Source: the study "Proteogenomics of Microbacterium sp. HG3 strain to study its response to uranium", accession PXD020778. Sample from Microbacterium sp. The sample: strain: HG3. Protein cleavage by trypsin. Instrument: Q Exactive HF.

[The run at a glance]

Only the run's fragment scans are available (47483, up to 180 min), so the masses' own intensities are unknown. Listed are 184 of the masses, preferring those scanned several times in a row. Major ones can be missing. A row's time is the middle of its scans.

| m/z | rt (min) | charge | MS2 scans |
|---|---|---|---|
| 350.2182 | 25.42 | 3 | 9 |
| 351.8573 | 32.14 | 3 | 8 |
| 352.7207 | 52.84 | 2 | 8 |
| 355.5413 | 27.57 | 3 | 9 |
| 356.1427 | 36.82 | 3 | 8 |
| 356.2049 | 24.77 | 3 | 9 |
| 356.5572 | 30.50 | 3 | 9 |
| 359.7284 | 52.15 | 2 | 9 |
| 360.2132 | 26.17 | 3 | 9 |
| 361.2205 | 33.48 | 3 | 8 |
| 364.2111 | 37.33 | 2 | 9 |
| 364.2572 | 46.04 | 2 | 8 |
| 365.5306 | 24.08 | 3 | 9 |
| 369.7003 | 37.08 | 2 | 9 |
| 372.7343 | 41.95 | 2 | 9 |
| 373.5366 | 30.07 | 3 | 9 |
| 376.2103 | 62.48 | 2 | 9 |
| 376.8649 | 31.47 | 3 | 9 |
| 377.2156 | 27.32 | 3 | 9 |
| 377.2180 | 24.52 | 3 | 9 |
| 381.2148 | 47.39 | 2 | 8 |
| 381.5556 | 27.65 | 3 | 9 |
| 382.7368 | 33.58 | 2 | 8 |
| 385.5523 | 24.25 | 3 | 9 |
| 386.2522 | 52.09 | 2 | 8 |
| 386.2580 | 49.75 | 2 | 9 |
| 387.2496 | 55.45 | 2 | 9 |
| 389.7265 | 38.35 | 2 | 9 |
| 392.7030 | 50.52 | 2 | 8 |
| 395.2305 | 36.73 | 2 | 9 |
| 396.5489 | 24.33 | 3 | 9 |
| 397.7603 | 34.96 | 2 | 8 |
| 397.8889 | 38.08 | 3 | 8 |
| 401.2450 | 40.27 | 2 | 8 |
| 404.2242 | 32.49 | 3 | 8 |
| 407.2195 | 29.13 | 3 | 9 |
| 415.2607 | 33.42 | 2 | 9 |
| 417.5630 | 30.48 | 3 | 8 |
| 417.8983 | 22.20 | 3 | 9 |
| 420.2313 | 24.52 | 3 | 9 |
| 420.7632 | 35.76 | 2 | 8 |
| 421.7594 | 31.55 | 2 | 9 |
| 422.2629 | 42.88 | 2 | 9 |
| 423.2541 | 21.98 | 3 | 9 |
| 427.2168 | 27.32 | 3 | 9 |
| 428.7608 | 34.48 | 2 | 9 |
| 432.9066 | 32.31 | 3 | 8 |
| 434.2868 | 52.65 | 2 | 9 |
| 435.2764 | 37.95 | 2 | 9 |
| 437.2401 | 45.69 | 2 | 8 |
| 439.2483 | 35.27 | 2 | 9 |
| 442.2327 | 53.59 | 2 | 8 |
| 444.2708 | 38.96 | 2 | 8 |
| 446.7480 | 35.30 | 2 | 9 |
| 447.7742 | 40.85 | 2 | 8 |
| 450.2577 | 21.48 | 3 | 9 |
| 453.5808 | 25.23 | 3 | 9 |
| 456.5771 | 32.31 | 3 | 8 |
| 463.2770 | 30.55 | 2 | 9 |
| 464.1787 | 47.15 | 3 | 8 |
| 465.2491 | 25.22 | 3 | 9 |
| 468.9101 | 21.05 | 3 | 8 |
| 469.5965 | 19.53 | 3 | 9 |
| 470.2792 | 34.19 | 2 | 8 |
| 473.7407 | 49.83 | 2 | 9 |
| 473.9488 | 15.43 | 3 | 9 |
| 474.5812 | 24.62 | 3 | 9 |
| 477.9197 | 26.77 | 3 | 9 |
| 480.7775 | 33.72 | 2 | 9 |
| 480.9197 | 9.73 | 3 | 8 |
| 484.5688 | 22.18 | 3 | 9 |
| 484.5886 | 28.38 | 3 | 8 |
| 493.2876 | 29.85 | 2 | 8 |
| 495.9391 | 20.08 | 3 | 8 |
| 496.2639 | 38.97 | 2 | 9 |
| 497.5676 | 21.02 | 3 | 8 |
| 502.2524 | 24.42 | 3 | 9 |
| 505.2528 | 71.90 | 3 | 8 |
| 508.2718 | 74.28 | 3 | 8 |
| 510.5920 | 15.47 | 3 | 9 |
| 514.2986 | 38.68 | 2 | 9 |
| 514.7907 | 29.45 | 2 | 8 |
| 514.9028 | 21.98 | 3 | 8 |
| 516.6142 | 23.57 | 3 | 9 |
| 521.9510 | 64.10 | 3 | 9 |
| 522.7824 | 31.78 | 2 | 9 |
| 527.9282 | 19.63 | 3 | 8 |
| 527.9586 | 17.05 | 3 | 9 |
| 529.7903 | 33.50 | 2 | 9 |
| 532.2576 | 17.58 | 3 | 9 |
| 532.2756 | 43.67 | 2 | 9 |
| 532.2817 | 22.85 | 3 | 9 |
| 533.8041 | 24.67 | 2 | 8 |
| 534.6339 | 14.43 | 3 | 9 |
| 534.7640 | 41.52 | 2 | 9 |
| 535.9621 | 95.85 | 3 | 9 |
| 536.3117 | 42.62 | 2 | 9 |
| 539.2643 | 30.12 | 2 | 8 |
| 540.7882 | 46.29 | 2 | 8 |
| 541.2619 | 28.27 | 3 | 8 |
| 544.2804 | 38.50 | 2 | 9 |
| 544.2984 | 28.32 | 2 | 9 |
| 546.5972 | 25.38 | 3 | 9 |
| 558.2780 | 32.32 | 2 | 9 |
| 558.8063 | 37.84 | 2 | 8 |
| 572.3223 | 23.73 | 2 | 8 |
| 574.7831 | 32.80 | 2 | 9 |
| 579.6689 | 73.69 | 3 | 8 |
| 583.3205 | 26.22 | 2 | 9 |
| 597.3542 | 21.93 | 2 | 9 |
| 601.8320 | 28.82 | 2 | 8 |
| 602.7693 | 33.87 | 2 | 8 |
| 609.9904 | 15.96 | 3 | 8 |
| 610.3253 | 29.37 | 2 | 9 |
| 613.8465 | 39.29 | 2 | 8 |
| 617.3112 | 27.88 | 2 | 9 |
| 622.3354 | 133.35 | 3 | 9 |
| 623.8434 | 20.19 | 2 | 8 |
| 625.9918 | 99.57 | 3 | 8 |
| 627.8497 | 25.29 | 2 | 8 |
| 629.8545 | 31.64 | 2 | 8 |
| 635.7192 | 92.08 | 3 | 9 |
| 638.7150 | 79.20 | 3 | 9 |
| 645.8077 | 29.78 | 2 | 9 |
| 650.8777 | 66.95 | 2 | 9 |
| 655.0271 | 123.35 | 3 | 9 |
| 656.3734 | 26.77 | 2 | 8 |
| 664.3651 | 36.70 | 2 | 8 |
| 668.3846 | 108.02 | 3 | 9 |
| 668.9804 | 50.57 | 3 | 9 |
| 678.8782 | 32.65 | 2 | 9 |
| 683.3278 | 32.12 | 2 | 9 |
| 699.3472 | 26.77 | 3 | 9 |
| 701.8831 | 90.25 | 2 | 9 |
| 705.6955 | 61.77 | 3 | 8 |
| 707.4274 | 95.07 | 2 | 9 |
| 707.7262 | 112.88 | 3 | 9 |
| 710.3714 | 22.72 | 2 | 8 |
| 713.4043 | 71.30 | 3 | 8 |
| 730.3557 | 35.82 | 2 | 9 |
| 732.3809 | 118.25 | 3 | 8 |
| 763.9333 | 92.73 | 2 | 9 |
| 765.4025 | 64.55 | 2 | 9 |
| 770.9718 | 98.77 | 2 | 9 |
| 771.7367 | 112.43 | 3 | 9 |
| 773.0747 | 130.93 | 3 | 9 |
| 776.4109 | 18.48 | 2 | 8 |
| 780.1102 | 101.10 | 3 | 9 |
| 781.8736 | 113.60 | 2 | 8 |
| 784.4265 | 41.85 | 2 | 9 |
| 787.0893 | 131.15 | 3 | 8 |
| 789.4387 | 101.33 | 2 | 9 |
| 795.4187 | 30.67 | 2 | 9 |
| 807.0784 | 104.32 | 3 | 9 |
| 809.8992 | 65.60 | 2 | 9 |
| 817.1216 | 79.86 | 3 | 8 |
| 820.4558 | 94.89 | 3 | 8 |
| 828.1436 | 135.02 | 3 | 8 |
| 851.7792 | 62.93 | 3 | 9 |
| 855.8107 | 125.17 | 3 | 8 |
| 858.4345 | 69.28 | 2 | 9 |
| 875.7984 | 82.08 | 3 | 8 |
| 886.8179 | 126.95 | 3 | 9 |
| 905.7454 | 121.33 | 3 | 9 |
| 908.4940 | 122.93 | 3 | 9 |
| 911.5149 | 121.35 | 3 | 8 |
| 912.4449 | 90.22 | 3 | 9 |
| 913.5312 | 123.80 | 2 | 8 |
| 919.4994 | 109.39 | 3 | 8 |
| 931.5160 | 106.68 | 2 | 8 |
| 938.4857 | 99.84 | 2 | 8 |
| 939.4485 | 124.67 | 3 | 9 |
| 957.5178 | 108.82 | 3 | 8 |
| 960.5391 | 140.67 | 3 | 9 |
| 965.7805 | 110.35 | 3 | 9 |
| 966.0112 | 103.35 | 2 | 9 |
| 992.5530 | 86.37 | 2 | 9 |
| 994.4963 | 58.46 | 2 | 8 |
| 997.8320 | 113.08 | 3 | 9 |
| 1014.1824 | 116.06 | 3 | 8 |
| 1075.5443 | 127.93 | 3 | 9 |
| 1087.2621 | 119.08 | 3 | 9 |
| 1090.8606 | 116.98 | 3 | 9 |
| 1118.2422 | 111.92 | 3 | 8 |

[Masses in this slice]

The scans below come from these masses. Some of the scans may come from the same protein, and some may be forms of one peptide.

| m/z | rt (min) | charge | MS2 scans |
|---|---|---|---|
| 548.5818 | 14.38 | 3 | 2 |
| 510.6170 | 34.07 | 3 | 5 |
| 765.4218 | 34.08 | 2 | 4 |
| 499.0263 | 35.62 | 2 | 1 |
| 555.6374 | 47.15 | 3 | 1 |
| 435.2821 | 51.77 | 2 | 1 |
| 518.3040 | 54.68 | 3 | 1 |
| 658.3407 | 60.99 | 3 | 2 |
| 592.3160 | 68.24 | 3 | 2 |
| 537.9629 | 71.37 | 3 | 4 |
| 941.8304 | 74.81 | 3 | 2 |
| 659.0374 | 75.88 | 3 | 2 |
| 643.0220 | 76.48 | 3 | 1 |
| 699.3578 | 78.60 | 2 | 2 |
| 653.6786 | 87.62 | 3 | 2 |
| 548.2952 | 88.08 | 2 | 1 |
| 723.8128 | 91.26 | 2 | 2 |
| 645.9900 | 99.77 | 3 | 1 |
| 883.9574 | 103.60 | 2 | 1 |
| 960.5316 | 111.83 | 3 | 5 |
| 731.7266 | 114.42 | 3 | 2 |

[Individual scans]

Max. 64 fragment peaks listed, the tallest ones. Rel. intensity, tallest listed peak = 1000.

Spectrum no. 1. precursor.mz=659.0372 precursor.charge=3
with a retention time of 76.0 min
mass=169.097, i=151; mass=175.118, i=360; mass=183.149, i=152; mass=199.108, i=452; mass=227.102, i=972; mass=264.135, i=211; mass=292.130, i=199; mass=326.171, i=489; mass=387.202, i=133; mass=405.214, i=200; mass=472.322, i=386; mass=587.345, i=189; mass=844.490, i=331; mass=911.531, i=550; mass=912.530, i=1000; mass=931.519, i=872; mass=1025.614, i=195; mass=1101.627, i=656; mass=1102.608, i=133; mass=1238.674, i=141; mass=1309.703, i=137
Shortlist:
1) IPEVVQAHGLSGSIDLLAR: strong
Explained peaks:
175.118: y_1
183.149: a_2
199.108: int PE-CO
227.102: int PE
326.171: int PEV
472.322: y_4
587.345: y_5
844.490: y_8
931.519: y_9
1101.627: y_11
1238.674: y_12
1309.703: y_13

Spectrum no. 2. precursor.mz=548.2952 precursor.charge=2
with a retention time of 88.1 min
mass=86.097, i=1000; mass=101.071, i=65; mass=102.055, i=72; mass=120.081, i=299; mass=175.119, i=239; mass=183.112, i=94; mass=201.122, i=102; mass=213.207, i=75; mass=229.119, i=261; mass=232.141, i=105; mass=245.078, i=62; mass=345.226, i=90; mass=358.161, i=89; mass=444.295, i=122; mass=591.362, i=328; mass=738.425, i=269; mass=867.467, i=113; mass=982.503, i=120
Shortlist:
1) LDEFFVLGR: very strong
Explained peaks:
86.097: L/I immonium
102.055: E immonium
120.081: F immonium
175.119: y_1
201.122: a_2
229.119: b_2
232.141: y_2
245.078: int DE
345.226: y_3
358.161: b_3
444.295: y_4
591.362: y_5
738.425: y_6
867.467: y_7
982.503: y_8

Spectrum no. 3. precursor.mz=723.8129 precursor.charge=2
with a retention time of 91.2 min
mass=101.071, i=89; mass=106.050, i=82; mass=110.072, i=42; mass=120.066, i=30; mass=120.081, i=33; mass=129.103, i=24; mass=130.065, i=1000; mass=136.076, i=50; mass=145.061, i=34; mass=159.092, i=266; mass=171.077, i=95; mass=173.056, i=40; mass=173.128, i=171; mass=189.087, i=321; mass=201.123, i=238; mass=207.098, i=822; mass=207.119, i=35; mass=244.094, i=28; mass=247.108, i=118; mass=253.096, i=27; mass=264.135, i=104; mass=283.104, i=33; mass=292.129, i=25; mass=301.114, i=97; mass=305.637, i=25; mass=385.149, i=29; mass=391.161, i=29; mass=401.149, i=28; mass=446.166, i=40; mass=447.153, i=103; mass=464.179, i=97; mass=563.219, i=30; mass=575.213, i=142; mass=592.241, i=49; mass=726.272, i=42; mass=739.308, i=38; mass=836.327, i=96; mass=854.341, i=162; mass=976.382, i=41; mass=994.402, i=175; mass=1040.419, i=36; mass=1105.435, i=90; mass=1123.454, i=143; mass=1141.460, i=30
Shortlist:
1) QYGDQFDWTVTS: very strong
Explained peaks:
101.071: a_1
106.050: y_1
120.081: F immonium
136.076: Y immonium
145.061: int GD-CO
159.092: W immonium
173.056: int GD
173.128: int TV-CO
189.087: y_2-H2O
201.123: int TV
207.098: y_2
244.094: int DQ
264.135: a_2
292.129: b_2
301.114: int GDQ
391.161: int DQF
446.166: b_4-H2O
447.153: b_4-NH3
464.179: b_4
575.213: b_5-NH3
592.241: b_5
739.308: b_6
836.327: b_7-H2O
854.341: b_7
1040.419: b_8
1123.454: b_9-H2O
1141.460: b_9

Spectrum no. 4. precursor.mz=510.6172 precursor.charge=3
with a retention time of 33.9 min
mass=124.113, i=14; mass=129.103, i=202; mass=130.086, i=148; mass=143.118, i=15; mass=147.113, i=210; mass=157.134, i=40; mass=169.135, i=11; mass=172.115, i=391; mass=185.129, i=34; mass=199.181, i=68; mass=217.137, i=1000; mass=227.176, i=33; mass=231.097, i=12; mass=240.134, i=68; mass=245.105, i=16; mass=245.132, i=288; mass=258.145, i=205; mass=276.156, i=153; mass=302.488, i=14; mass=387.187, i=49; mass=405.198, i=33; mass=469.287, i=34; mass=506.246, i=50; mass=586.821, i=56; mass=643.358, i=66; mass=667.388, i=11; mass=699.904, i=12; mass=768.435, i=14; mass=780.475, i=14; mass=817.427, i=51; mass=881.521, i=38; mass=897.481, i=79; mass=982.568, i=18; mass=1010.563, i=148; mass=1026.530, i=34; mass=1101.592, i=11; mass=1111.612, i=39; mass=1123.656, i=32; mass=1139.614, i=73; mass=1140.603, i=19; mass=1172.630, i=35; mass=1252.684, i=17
Shortlist:
1) MLIAQRPTLTEEK: very strong
Explained peaks:
129.103: y_1-H2O
130.086: y_1-NH3
147.113: y_1
157.134: int IA-CO
185.129: int IA
199.181: int LI-CO
217.137: a_2
227.176: int LI
231.097: int TE
245.132: b_2
258.145: y_2-H2O
276.156: y_2
387.187: y_3-H2O
405.198: y_3
469.287: int IAQR
506.246: y_4
586.821: y_10²⁺
643.358: y_11²⁺
699.904: y_12²⁺
817.427: y_7
1101.592: y_9
1172.630: y_10

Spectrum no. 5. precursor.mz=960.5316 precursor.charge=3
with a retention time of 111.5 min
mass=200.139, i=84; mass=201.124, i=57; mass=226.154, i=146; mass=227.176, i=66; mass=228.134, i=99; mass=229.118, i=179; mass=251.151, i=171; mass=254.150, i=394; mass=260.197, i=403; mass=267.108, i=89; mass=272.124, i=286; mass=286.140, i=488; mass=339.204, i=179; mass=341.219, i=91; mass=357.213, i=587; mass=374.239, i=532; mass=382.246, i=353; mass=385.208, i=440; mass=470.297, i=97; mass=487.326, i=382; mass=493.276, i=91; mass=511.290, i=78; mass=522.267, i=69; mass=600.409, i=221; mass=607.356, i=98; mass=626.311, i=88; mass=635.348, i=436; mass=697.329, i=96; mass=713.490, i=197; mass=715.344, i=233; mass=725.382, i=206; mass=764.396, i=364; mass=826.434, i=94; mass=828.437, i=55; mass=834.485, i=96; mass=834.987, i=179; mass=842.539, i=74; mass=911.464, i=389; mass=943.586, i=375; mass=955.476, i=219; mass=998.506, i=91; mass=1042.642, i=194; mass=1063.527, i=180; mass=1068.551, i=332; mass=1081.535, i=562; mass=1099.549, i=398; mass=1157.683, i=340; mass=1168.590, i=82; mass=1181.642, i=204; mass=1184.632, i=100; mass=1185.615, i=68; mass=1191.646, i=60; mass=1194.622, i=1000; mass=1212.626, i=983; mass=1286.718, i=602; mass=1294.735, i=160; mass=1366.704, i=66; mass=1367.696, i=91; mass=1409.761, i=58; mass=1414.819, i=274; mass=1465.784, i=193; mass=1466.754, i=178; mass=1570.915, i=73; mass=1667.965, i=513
Shortlist:
1) IDGVLHEFSTIPGVKEDVTEIILNIK: very strong
Explained peaks:
200.139: int LN-CO
201.124: a_2
227.176: int II
228.134: int LN
229.118: b_2
251.151: int LH
254.150: int PGV
260.197: y_2
267.108: int HE
272.124: int DGV
286.140: b_3
341.219: int ILN
357.213: y_3-NH3
374.239: y_3
382.246: int PGVK
385.208: b_4
470.297: y_4-NH3
487.326: y_4
511.290: int PGVKE
600.409: y_5
607.356: a_6
626.311: int PGVKED
635.348: b_6
713.490: y_6
764.396: b_7
834.485: y_15²⁺
834.987: y_15²⁺ 13C
842.539: y_7
911.464: b_8
943.586: y_8
998.506: b_9
1042.642: y_9
1081.535: b_10-H2O
1099.549: b_10
1157.683: y_10
1184.632: a_11
1191.646: y_21²⁺
1194.622: b_11-H2O
1212.626: b_11
1286.718: y_11
1366.704: b_13
1414.819: y_12
1465.784: b_14
1570.915: y_14
1667.965: y_15

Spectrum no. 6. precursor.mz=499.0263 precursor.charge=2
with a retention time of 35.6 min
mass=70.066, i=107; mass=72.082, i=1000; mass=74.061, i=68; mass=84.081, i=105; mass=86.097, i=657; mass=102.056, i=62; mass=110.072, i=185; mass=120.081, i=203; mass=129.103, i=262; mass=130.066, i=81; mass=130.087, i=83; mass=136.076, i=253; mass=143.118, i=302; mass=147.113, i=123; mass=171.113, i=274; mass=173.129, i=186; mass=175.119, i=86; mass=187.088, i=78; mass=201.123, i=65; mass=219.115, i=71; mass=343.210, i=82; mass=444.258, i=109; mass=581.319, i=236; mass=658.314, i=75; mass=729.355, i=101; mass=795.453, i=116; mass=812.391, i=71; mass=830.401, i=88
Shortlist: no peptide assigned

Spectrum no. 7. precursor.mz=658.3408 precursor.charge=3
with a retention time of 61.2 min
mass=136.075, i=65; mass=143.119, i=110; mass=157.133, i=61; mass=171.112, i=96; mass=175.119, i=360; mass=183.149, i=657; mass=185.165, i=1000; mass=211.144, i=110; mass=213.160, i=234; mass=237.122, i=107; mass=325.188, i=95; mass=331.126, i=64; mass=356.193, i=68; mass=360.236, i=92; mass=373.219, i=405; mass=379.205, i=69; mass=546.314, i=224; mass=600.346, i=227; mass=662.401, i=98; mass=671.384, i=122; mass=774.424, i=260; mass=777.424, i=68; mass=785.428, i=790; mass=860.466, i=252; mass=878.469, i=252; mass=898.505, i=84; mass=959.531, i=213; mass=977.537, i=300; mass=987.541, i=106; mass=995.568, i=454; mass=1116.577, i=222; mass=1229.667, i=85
Shortlist:
1) VITNDGGSIENVDIWGKR: strong
Explained peaks:
175.119: y_1
185.165: a_2
213.160: b_2
331.126: int TND
360.236: y_3
379.205: y_6-NH3²⁺
546.314: y_4
774.424: y_6
987.541: y_8
1116.577: y_9
1229.667: y_10
Probable second peptide in the scan: VAIAGHIDTVPINANLPTR (3+, m/z 658.04): b_2 171.112, y_3 373.219, y_5 600.346, b_7 662.401, y_6 671.384, b_8 777.424, y_7 785.428, b_9 878.469, y_8 898.505, b_10 977.537, y_9 995.568

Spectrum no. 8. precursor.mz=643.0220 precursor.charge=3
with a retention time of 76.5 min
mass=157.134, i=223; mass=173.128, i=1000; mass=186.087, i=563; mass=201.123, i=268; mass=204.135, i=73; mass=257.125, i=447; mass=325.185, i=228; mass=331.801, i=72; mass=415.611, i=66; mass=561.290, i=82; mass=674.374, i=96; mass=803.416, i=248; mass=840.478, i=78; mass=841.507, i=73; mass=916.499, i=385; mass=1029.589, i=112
Shortlist:
1) TVIAVQVENEIGLLGDTR: weak
Explained peaks:
173.128: a_2
201.123: b_2
561.290: y_5
674.374: y_6
840.478: b_8

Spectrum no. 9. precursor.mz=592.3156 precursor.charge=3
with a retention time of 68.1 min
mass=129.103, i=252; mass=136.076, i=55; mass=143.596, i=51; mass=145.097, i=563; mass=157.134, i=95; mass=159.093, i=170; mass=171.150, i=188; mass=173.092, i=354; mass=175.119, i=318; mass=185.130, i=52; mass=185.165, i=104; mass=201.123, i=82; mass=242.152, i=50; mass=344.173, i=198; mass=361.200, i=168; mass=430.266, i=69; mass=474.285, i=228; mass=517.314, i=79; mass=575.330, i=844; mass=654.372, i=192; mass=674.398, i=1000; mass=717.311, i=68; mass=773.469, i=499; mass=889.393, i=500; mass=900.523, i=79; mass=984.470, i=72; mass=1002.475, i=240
Shortlist:
1) TATDKEQDIVVTLWR: strong
2) TATDKQEDIVVTLWR: very weak
Explained peaks under the best match:
145.097: a_2
159.093: W immonium
173.092: b_2
175.119: y_1
201.123: int VT
344.173: y_2-NH3
361.200: y_2
474.285: y_3
575.330: y_4
674.398: y_5
773.469: y_6
889.393: b_8
984.470: b_9-H2O
1002.475: b_9

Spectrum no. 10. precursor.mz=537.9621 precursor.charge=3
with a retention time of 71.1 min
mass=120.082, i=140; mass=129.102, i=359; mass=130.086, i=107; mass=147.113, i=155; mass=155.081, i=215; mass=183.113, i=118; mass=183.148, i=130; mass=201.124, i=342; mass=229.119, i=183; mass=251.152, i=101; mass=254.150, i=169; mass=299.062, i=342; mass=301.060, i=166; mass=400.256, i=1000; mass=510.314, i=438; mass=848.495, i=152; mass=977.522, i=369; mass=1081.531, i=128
Relative to scan 5, the neutral mass is about 1267.71 Da lighter. Recurring here: scan 5's b_2. Moved by the same mass: scan 5's y_12 to 147.113 (y_1 here), y_15 to 400.256 (y_4 here).
Shortlist:
1) IDGVLHEFSTIPGVK: strong
Explained peaks:
120.082: F immonium
129.102: y_1-H2O
130.086: y_1-NH3
147.113: y_1
155.081: int PG
201.124: a_2
229.119: b_2
251.152: int LH
254.150: int PGV
400.256: y_4
848.495: y_8
1081.531: b_10-H2O

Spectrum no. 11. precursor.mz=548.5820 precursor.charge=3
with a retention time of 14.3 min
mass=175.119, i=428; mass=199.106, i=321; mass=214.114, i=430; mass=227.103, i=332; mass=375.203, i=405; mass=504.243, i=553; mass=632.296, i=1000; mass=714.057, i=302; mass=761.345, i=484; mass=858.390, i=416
Shortlist:
1) SPFHSETPEQEAER: strong
Explained peaks:
175.119: y_1
227.103: int PE
375.203: y_3
504.243: y_4
632.296: y_5
761.345: y_6
858.390: y_7

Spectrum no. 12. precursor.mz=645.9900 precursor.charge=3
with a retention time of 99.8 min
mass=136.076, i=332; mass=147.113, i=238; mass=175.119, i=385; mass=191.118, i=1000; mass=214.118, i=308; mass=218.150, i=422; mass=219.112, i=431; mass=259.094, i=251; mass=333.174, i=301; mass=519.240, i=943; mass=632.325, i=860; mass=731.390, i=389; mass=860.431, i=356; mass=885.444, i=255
Shortlist:
1) AFATSDVALAEEVIADDAK: strong
Explained peaks:
147.113: y_1
191.118: a_2
218.150: y_2
219.112: b_2
259.094: int EE
333.174: y_3
519.240: y_5
632.325: y_6
731.390: y_7
860.431: y_8

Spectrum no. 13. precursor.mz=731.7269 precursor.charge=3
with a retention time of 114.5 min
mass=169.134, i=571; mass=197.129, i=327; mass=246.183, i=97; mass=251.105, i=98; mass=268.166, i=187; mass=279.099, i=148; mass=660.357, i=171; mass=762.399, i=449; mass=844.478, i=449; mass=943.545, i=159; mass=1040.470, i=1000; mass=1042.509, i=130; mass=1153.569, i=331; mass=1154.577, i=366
Shortlist:
1) RFVMIDYDLPVALLDDAVK: strong
Explained peaks:
169.134: int PV-CO
197.129: int PV
246.183: y_2
268.166: int PVA
279.099: int DY
660.357: y_6
762.399: b_6
844.478: y_8
943.545: y_9
1153.569: b_9
1154.577: b_9 13C

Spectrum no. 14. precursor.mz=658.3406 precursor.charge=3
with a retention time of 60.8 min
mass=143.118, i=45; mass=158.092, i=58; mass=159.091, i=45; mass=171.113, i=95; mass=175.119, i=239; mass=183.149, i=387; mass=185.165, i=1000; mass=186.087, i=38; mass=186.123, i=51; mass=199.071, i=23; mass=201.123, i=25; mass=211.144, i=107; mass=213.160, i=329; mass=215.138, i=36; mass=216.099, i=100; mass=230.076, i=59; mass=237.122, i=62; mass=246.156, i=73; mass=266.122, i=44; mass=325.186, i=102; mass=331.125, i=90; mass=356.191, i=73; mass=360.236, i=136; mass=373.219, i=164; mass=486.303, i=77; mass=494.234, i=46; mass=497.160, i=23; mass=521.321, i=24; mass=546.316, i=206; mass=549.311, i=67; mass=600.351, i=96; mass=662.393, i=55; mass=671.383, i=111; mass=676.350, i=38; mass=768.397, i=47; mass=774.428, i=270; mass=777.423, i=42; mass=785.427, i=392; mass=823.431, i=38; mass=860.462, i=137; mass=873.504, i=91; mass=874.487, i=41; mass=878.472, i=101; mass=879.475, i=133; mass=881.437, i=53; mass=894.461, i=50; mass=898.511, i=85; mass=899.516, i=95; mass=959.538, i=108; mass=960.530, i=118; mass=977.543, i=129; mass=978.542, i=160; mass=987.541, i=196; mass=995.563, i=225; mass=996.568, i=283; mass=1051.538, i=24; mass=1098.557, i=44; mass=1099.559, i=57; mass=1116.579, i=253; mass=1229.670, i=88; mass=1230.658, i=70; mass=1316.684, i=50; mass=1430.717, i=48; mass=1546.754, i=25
The same precursor as scan 7 and at about the same time. The peaks in common include that scan's b_2, y_1, y_3, y_4, y_6, y_8, y_9 and y_10.
Shortlist:
1) VITNDGGSIENVDIWGKR: very strong
Explained peaks:
158.092: y_1-NH3
159.091: W immonium
175.119: y_1
185.165: a_2
186.123: int GK
201.123: int SI
213.160: b_2
215.138: int IT
216.099: int TN
230.076: int ND
331.125: int TND
360.236: y_3
546.316: y_4
774.428: y_6
873.504: y_7
987.541: y_8
1098.557: y_9-H2O
1099.559: y_9-NH3
1116.579: y_9
1229.670: y_10
1316.684: y_11
Probable second peptide in the scan: VAIAGHIDTVPINANLPTR (3+, m/z 658.04): b_2 171.113, y_3 373.219, y_4 486.303, y_5 600.351, y_6 671.383, b_8 777.423, y_7 785.427, b_9 878.472, y_8 898.511, b_10 977.543, y_9 995.563

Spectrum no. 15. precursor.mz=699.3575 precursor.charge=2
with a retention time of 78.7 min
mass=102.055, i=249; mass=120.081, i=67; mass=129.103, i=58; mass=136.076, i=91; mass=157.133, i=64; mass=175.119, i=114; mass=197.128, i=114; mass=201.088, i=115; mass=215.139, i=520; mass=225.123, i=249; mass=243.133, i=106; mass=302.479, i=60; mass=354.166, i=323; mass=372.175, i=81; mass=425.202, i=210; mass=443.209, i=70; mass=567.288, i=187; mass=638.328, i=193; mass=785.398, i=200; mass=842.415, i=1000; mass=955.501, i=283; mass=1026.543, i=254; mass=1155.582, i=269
Shortlist:
1) EIEALGFAGSTFR: very strong
Explained peaks:
102.055: a_1
120.081: F immonium
175.119: y_1
201.088: int EA
215.139: a_2
225.123: b_2-H2O
243.133: b_2
354.166: b_3-H2O
372.175: b_3
425.202: b_4-H2O
443.209: b_4
567.288: y_5
638.328: y_6
785.398: y_7
842.415: y_8
955.501: y_9
1026.543: y_10
1155.582: y_11

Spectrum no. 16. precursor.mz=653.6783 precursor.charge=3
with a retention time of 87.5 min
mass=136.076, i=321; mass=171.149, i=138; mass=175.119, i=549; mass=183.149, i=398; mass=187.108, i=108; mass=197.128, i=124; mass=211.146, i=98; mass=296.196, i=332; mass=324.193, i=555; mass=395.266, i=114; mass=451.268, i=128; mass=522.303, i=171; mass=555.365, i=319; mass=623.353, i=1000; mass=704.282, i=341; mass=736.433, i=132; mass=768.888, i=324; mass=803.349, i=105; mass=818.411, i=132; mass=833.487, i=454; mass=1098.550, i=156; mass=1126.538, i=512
Shortlist:
1) [Gln->pyro-Glu]-QLVVSSERDEPITAYLR: very strong
Explained peaks:
136.076: Y immonium
175.119: y_1
183.149: int PI-CO
187.108: int VS
197.128: a_2
211.146: int PI
296.196: a_3
324.193: b_3
451.268: y_3
522.303: y_4
623.353: y_5
736.433: y_6
768.888: y_13²⁺
818.411: y_14²⁺
833.487: y_7
1126.538: b_10

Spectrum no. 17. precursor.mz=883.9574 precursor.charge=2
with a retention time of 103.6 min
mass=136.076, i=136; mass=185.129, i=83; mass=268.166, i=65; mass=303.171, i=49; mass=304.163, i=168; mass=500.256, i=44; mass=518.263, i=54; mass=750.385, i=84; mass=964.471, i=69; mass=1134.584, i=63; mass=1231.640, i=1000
Shortlist:
1) IATSYPGLVDAFLDER: strong
Explained peaks:
136.076: Y immonium
185.129: b_2
268.166: b_3-H2O
304.163: y_2
518.263: b_5-H2O
750.385: y_6
964.471: y_8
1134.584: y_10
1231.640: y_11

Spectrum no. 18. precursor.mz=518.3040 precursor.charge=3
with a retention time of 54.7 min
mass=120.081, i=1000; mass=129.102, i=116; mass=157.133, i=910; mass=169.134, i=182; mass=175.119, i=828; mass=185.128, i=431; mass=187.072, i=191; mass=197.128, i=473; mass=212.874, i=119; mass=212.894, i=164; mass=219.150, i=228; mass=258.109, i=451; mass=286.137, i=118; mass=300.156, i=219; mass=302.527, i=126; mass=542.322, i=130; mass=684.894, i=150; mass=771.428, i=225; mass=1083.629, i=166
Shortlist:
1) IADAVPVVFGGRPVR: strong
Explained peaks:
120.081: F immonium
157.133: a_2
169.134: int VP-CO
175.119: y_1
185.128: b_2
187.072: int AD
197.128: int VP
258.109: int ADA
286.137: int DAV
300.156: b_3
542.322: y_10²⁺
684.894: y_13²⁺
771.428: y_7-NH3
1083.629: y_10

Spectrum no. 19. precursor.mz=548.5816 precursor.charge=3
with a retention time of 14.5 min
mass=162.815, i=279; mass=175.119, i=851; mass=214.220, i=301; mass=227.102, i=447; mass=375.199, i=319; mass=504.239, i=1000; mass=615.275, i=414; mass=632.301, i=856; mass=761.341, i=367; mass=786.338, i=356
The same precursor as scan 11 and at about the same time. The peaks in common include that scan's y_1, y_3, y_4, y_5 and y_6.
Shortlist:
1) SPFHSETPEQEAER: strong
Explained peaks:
175.119: y_1
227.102: int PE
375.199: y_3
504.239: y_4
615.275: y_5-NH3
632.301: y_5
761.341: y_6
786.338: b_7

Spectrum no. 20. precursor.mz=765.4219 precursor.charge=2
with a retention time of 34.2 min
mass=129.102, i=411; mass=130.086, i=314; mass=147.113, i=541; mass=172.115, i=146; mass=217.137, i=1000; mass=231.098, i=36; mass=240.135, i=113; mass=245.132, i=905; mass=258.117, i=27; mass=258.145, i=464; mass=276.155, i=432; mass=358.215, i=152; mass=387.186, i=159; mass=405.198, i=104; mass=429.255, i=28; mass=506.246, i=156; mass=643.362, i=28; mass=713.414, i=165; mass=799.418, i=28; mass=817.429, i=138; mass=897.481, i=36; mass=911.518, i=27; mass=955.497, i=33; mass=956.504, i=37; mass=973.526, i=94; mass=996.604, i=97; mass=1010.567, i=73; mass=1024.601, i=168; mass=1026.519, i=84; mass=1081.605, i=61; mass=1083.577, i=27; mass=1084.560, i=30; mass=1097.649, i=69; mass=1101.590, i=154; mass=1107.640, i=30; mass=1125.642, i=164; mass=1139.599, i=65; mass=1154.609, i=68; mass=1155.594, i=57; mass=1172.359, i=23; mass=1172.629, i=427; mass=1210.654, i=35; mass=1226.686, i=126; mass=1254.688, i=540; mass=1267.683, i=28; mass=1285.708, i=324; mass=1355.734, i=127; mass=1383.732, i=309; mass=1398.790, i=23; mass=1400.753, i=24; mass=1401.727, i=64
The same neutral mass as scan 4, in a different charge state and at about the same time. Shared peaks include scan 4's y_1, y_2, y_3, y_4, y_7, y_9, y_10 and y_11²⁺.
Shortlist:
1) MLIAQRPTLTEEK: very strong
Explained peaks:
129.102: y_1-H2O
130.086: y_1-NH3
147.113: y_1
217.137: a_2
231.098: int TE
245.132: b_2
258.145: y_2-H2O
276.155: y_2
358.215: b_3
387.186: y_3-H2O
405.198: y_3
429.255: b_4
506.246: y_4
643.362: y_11²⁺
713.414: b_6
799.418: y_7-H2O
817.429: y_7
911.518: b_8
956.504: y_8-NH3
973.526: y_8
996.604: a_9
1024.601: b_9
1083.577: y_9-H2O
1084.560: y_9-NH3
1097.649: a_10
1101.590: y_9
1107.640: b_10-H2O
1125.642: b_10
1154.609: y_10-H2O
1155.594: y_10-NH3
1172.629: y_10
1226.686: a_11
1254.688: b_11
1285.708: y_11
1355.734: a_12
1383.732: b_12
1398.790: y_12

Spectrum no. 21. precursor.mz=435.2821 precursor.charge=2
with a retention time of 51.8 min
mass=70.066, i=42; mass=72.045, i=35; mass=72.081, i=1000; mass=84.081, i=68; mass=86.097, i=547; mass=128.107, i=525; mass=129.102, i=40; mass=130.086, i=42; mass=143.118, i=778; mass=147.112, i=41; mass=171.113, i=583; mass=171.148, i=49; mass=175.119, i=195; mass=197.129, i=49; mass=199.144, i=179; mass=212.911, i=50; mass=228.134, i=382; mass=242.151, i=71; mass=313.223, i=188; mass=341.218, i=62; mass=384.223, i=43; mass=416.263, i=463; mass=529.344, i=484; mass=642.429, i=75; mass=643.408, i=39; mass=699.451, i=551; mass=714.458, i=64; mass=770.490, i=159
Shortlist:
1) VAGLIGLAR: very strong
Explained peaks:
72.081: V immonium
86.097: L/I immonium
143.118: a_2
171.113: b_2
175.119: y_1
228.134: b_3
242.151: int AGL
313.223: a_4
341.218: b_4
416.263: y_4
529.344: y_5
642.429: y_6
699.451: y_7
770.490: y_8

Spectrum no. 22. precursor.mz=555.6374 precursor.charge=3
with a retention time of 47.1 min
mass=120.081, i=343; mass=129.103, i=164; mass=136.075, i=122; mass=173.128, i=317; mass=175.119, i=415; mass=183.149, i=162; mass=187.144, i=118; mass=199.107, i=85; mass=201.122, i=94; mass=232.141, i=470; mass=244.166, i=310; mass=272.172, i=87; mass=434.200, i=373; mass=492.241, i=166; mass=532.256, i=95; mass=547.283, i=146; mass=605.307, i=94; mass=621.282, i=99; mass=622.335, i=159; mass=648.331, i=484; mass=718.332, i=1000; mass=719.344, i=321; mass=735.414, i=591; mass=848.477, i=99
Shortlist:
1) QTHAIALIVPEDTTR: strong
Explained peaks:
175.119: y_1
492.241: y_4
605.307: b_6-NH3
621.282: y_5
622.335: b_6
718.332: y_6
735.414: b_7

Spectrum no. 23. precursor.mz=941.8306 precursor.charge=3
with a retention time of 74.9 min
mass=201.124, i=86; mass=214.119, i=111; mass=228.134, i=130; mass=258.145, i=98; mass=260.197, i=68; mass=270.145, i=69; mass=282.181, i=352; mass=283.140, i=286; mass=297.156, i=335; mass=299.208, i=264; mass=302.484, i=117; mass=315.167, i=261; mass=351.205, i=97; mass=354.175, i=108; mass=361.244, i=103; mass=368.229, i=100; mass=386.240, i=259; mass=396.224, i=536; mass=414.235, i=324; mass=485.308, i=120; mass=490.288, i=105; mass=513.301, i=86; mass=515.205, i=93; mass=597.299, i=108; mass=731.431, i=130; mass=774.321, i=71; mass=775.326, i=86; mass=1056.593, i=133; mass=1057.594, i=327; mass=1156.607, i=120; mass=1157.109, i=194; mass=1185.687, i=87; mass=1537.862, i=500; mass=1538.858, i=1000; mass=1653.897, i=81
Shortlist: unidentified

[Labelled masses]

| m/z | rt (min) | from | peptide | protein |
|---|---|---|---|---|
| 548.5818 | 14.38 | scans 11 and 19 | SPFHSETPEQEAER | - |
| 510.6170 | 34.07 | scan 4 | MLIAQRPTLTEEK | DNA-directed RNA polymerase subunit alpha (A0ACD4B485) |
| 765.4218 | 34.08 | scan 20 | MLIAQRPTLTEEK | DNA-directed RNA polymerase subunit alpha (A0ACD4B485) |
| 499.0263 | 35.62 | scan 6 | unknown | - |
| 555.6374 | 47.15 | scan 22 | QTHAIALIVPEDTTR | LacI family DNA-binding transcriptional regulator (A0AAJ6AQX4) |
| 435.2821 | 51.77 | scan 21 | VAGLIGLAR | Lrp/AsnC family transcriptional regulator (A0ACD4B146) |
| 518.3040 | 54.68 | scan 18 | IADAVPVVFGGRPVR | LacI family DNA-binding transcriptional regulator (A0AAJ6AQX4) |
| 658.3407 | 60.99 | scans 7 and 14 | VITNDGGSIENVDIWGKR | - |
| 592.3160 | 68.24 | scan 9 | TATDKEQDIVVTLWR | - |
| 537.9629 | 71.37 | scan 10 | IDGVLHEFSTIPGVK | DNA-directed RNA polymerase subunit alpha (A0ACD4B485) |
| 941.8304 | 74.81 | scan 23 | unknown | - |
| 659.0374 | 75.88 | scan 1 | IPEVVQAHGLSGSIDLLAR | Lrp/AsnC family transcriptional regulator (A0ACD4B146) |
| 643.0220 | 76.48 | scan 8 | TVIAVQVENEIGLLGDTR (uncertain) | - |
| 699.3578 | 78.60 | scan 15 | EIEALGFAGSTFR | hisG |
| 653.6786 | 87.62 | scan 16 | [Gln->pyro-Glu]-QLVVSSERDEPITAYLR | DNA-directed RNA polymerase subunit alpha (A0ACD4B485) |
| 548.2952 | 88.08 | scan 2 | LDEFFVLGR | - |
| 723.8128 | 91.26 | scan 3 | QYGDQFDWTVTS | Glycine betaine ABC transporter substrate-binding protein (A0AAD3WZC9) |
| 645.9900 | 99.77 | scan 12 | AFATSDVALAEEVIADDAK | Phosphate-specific transport system accessory protein PhoU (A0A4Y4B596) |
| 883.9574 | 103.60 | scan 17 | IATSYPGLVDAFLDER | hisG |
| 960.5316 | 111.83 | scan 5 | IDGVLHEFSTIPGVKEDVTEIILNIK | DNA-directed RNA polymerase subunit alpha (A0ACD4B485) |
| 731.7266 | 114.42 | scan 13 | RFVMIDYDLPVALLDDAVK | hisG |

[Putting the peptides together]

- Scans 1 and 21: 2 peptides of Lrp/AsnC family transcriptional regulator (NMQ05_09290, A0ACD4B146, Microbacterium maritypicum). These scans cover residues 89-107 and 146-154 of its 157 residues.
- Scans 4, 5, 10, 16 and 20: 4 peptides of DNA-directed RNA polymerase subunit alpha (NMQ05_14460, A0ACD4B485, Microbacterium maritypicum). These scans cover residues 1-13 and 56-98 of its 329 residues.
- Scans 13, 15 and 17: 3 peptides of ATP phosphoribosyltransferase (hisG, A0A4Y4B9A8, Microbacterium maritypicum). These scans cover residues 82-94, 113-128 and 207-225 of its 280 residues.
- Scans 18 and 22: 2 peptides of LacI family DNA-binding transcriptional regulator (PWF71_02205, A0AAJ6AQX4, Microbacterium maritypicum). These scans cover residues 61-75 and 140-154 of its 331 residues.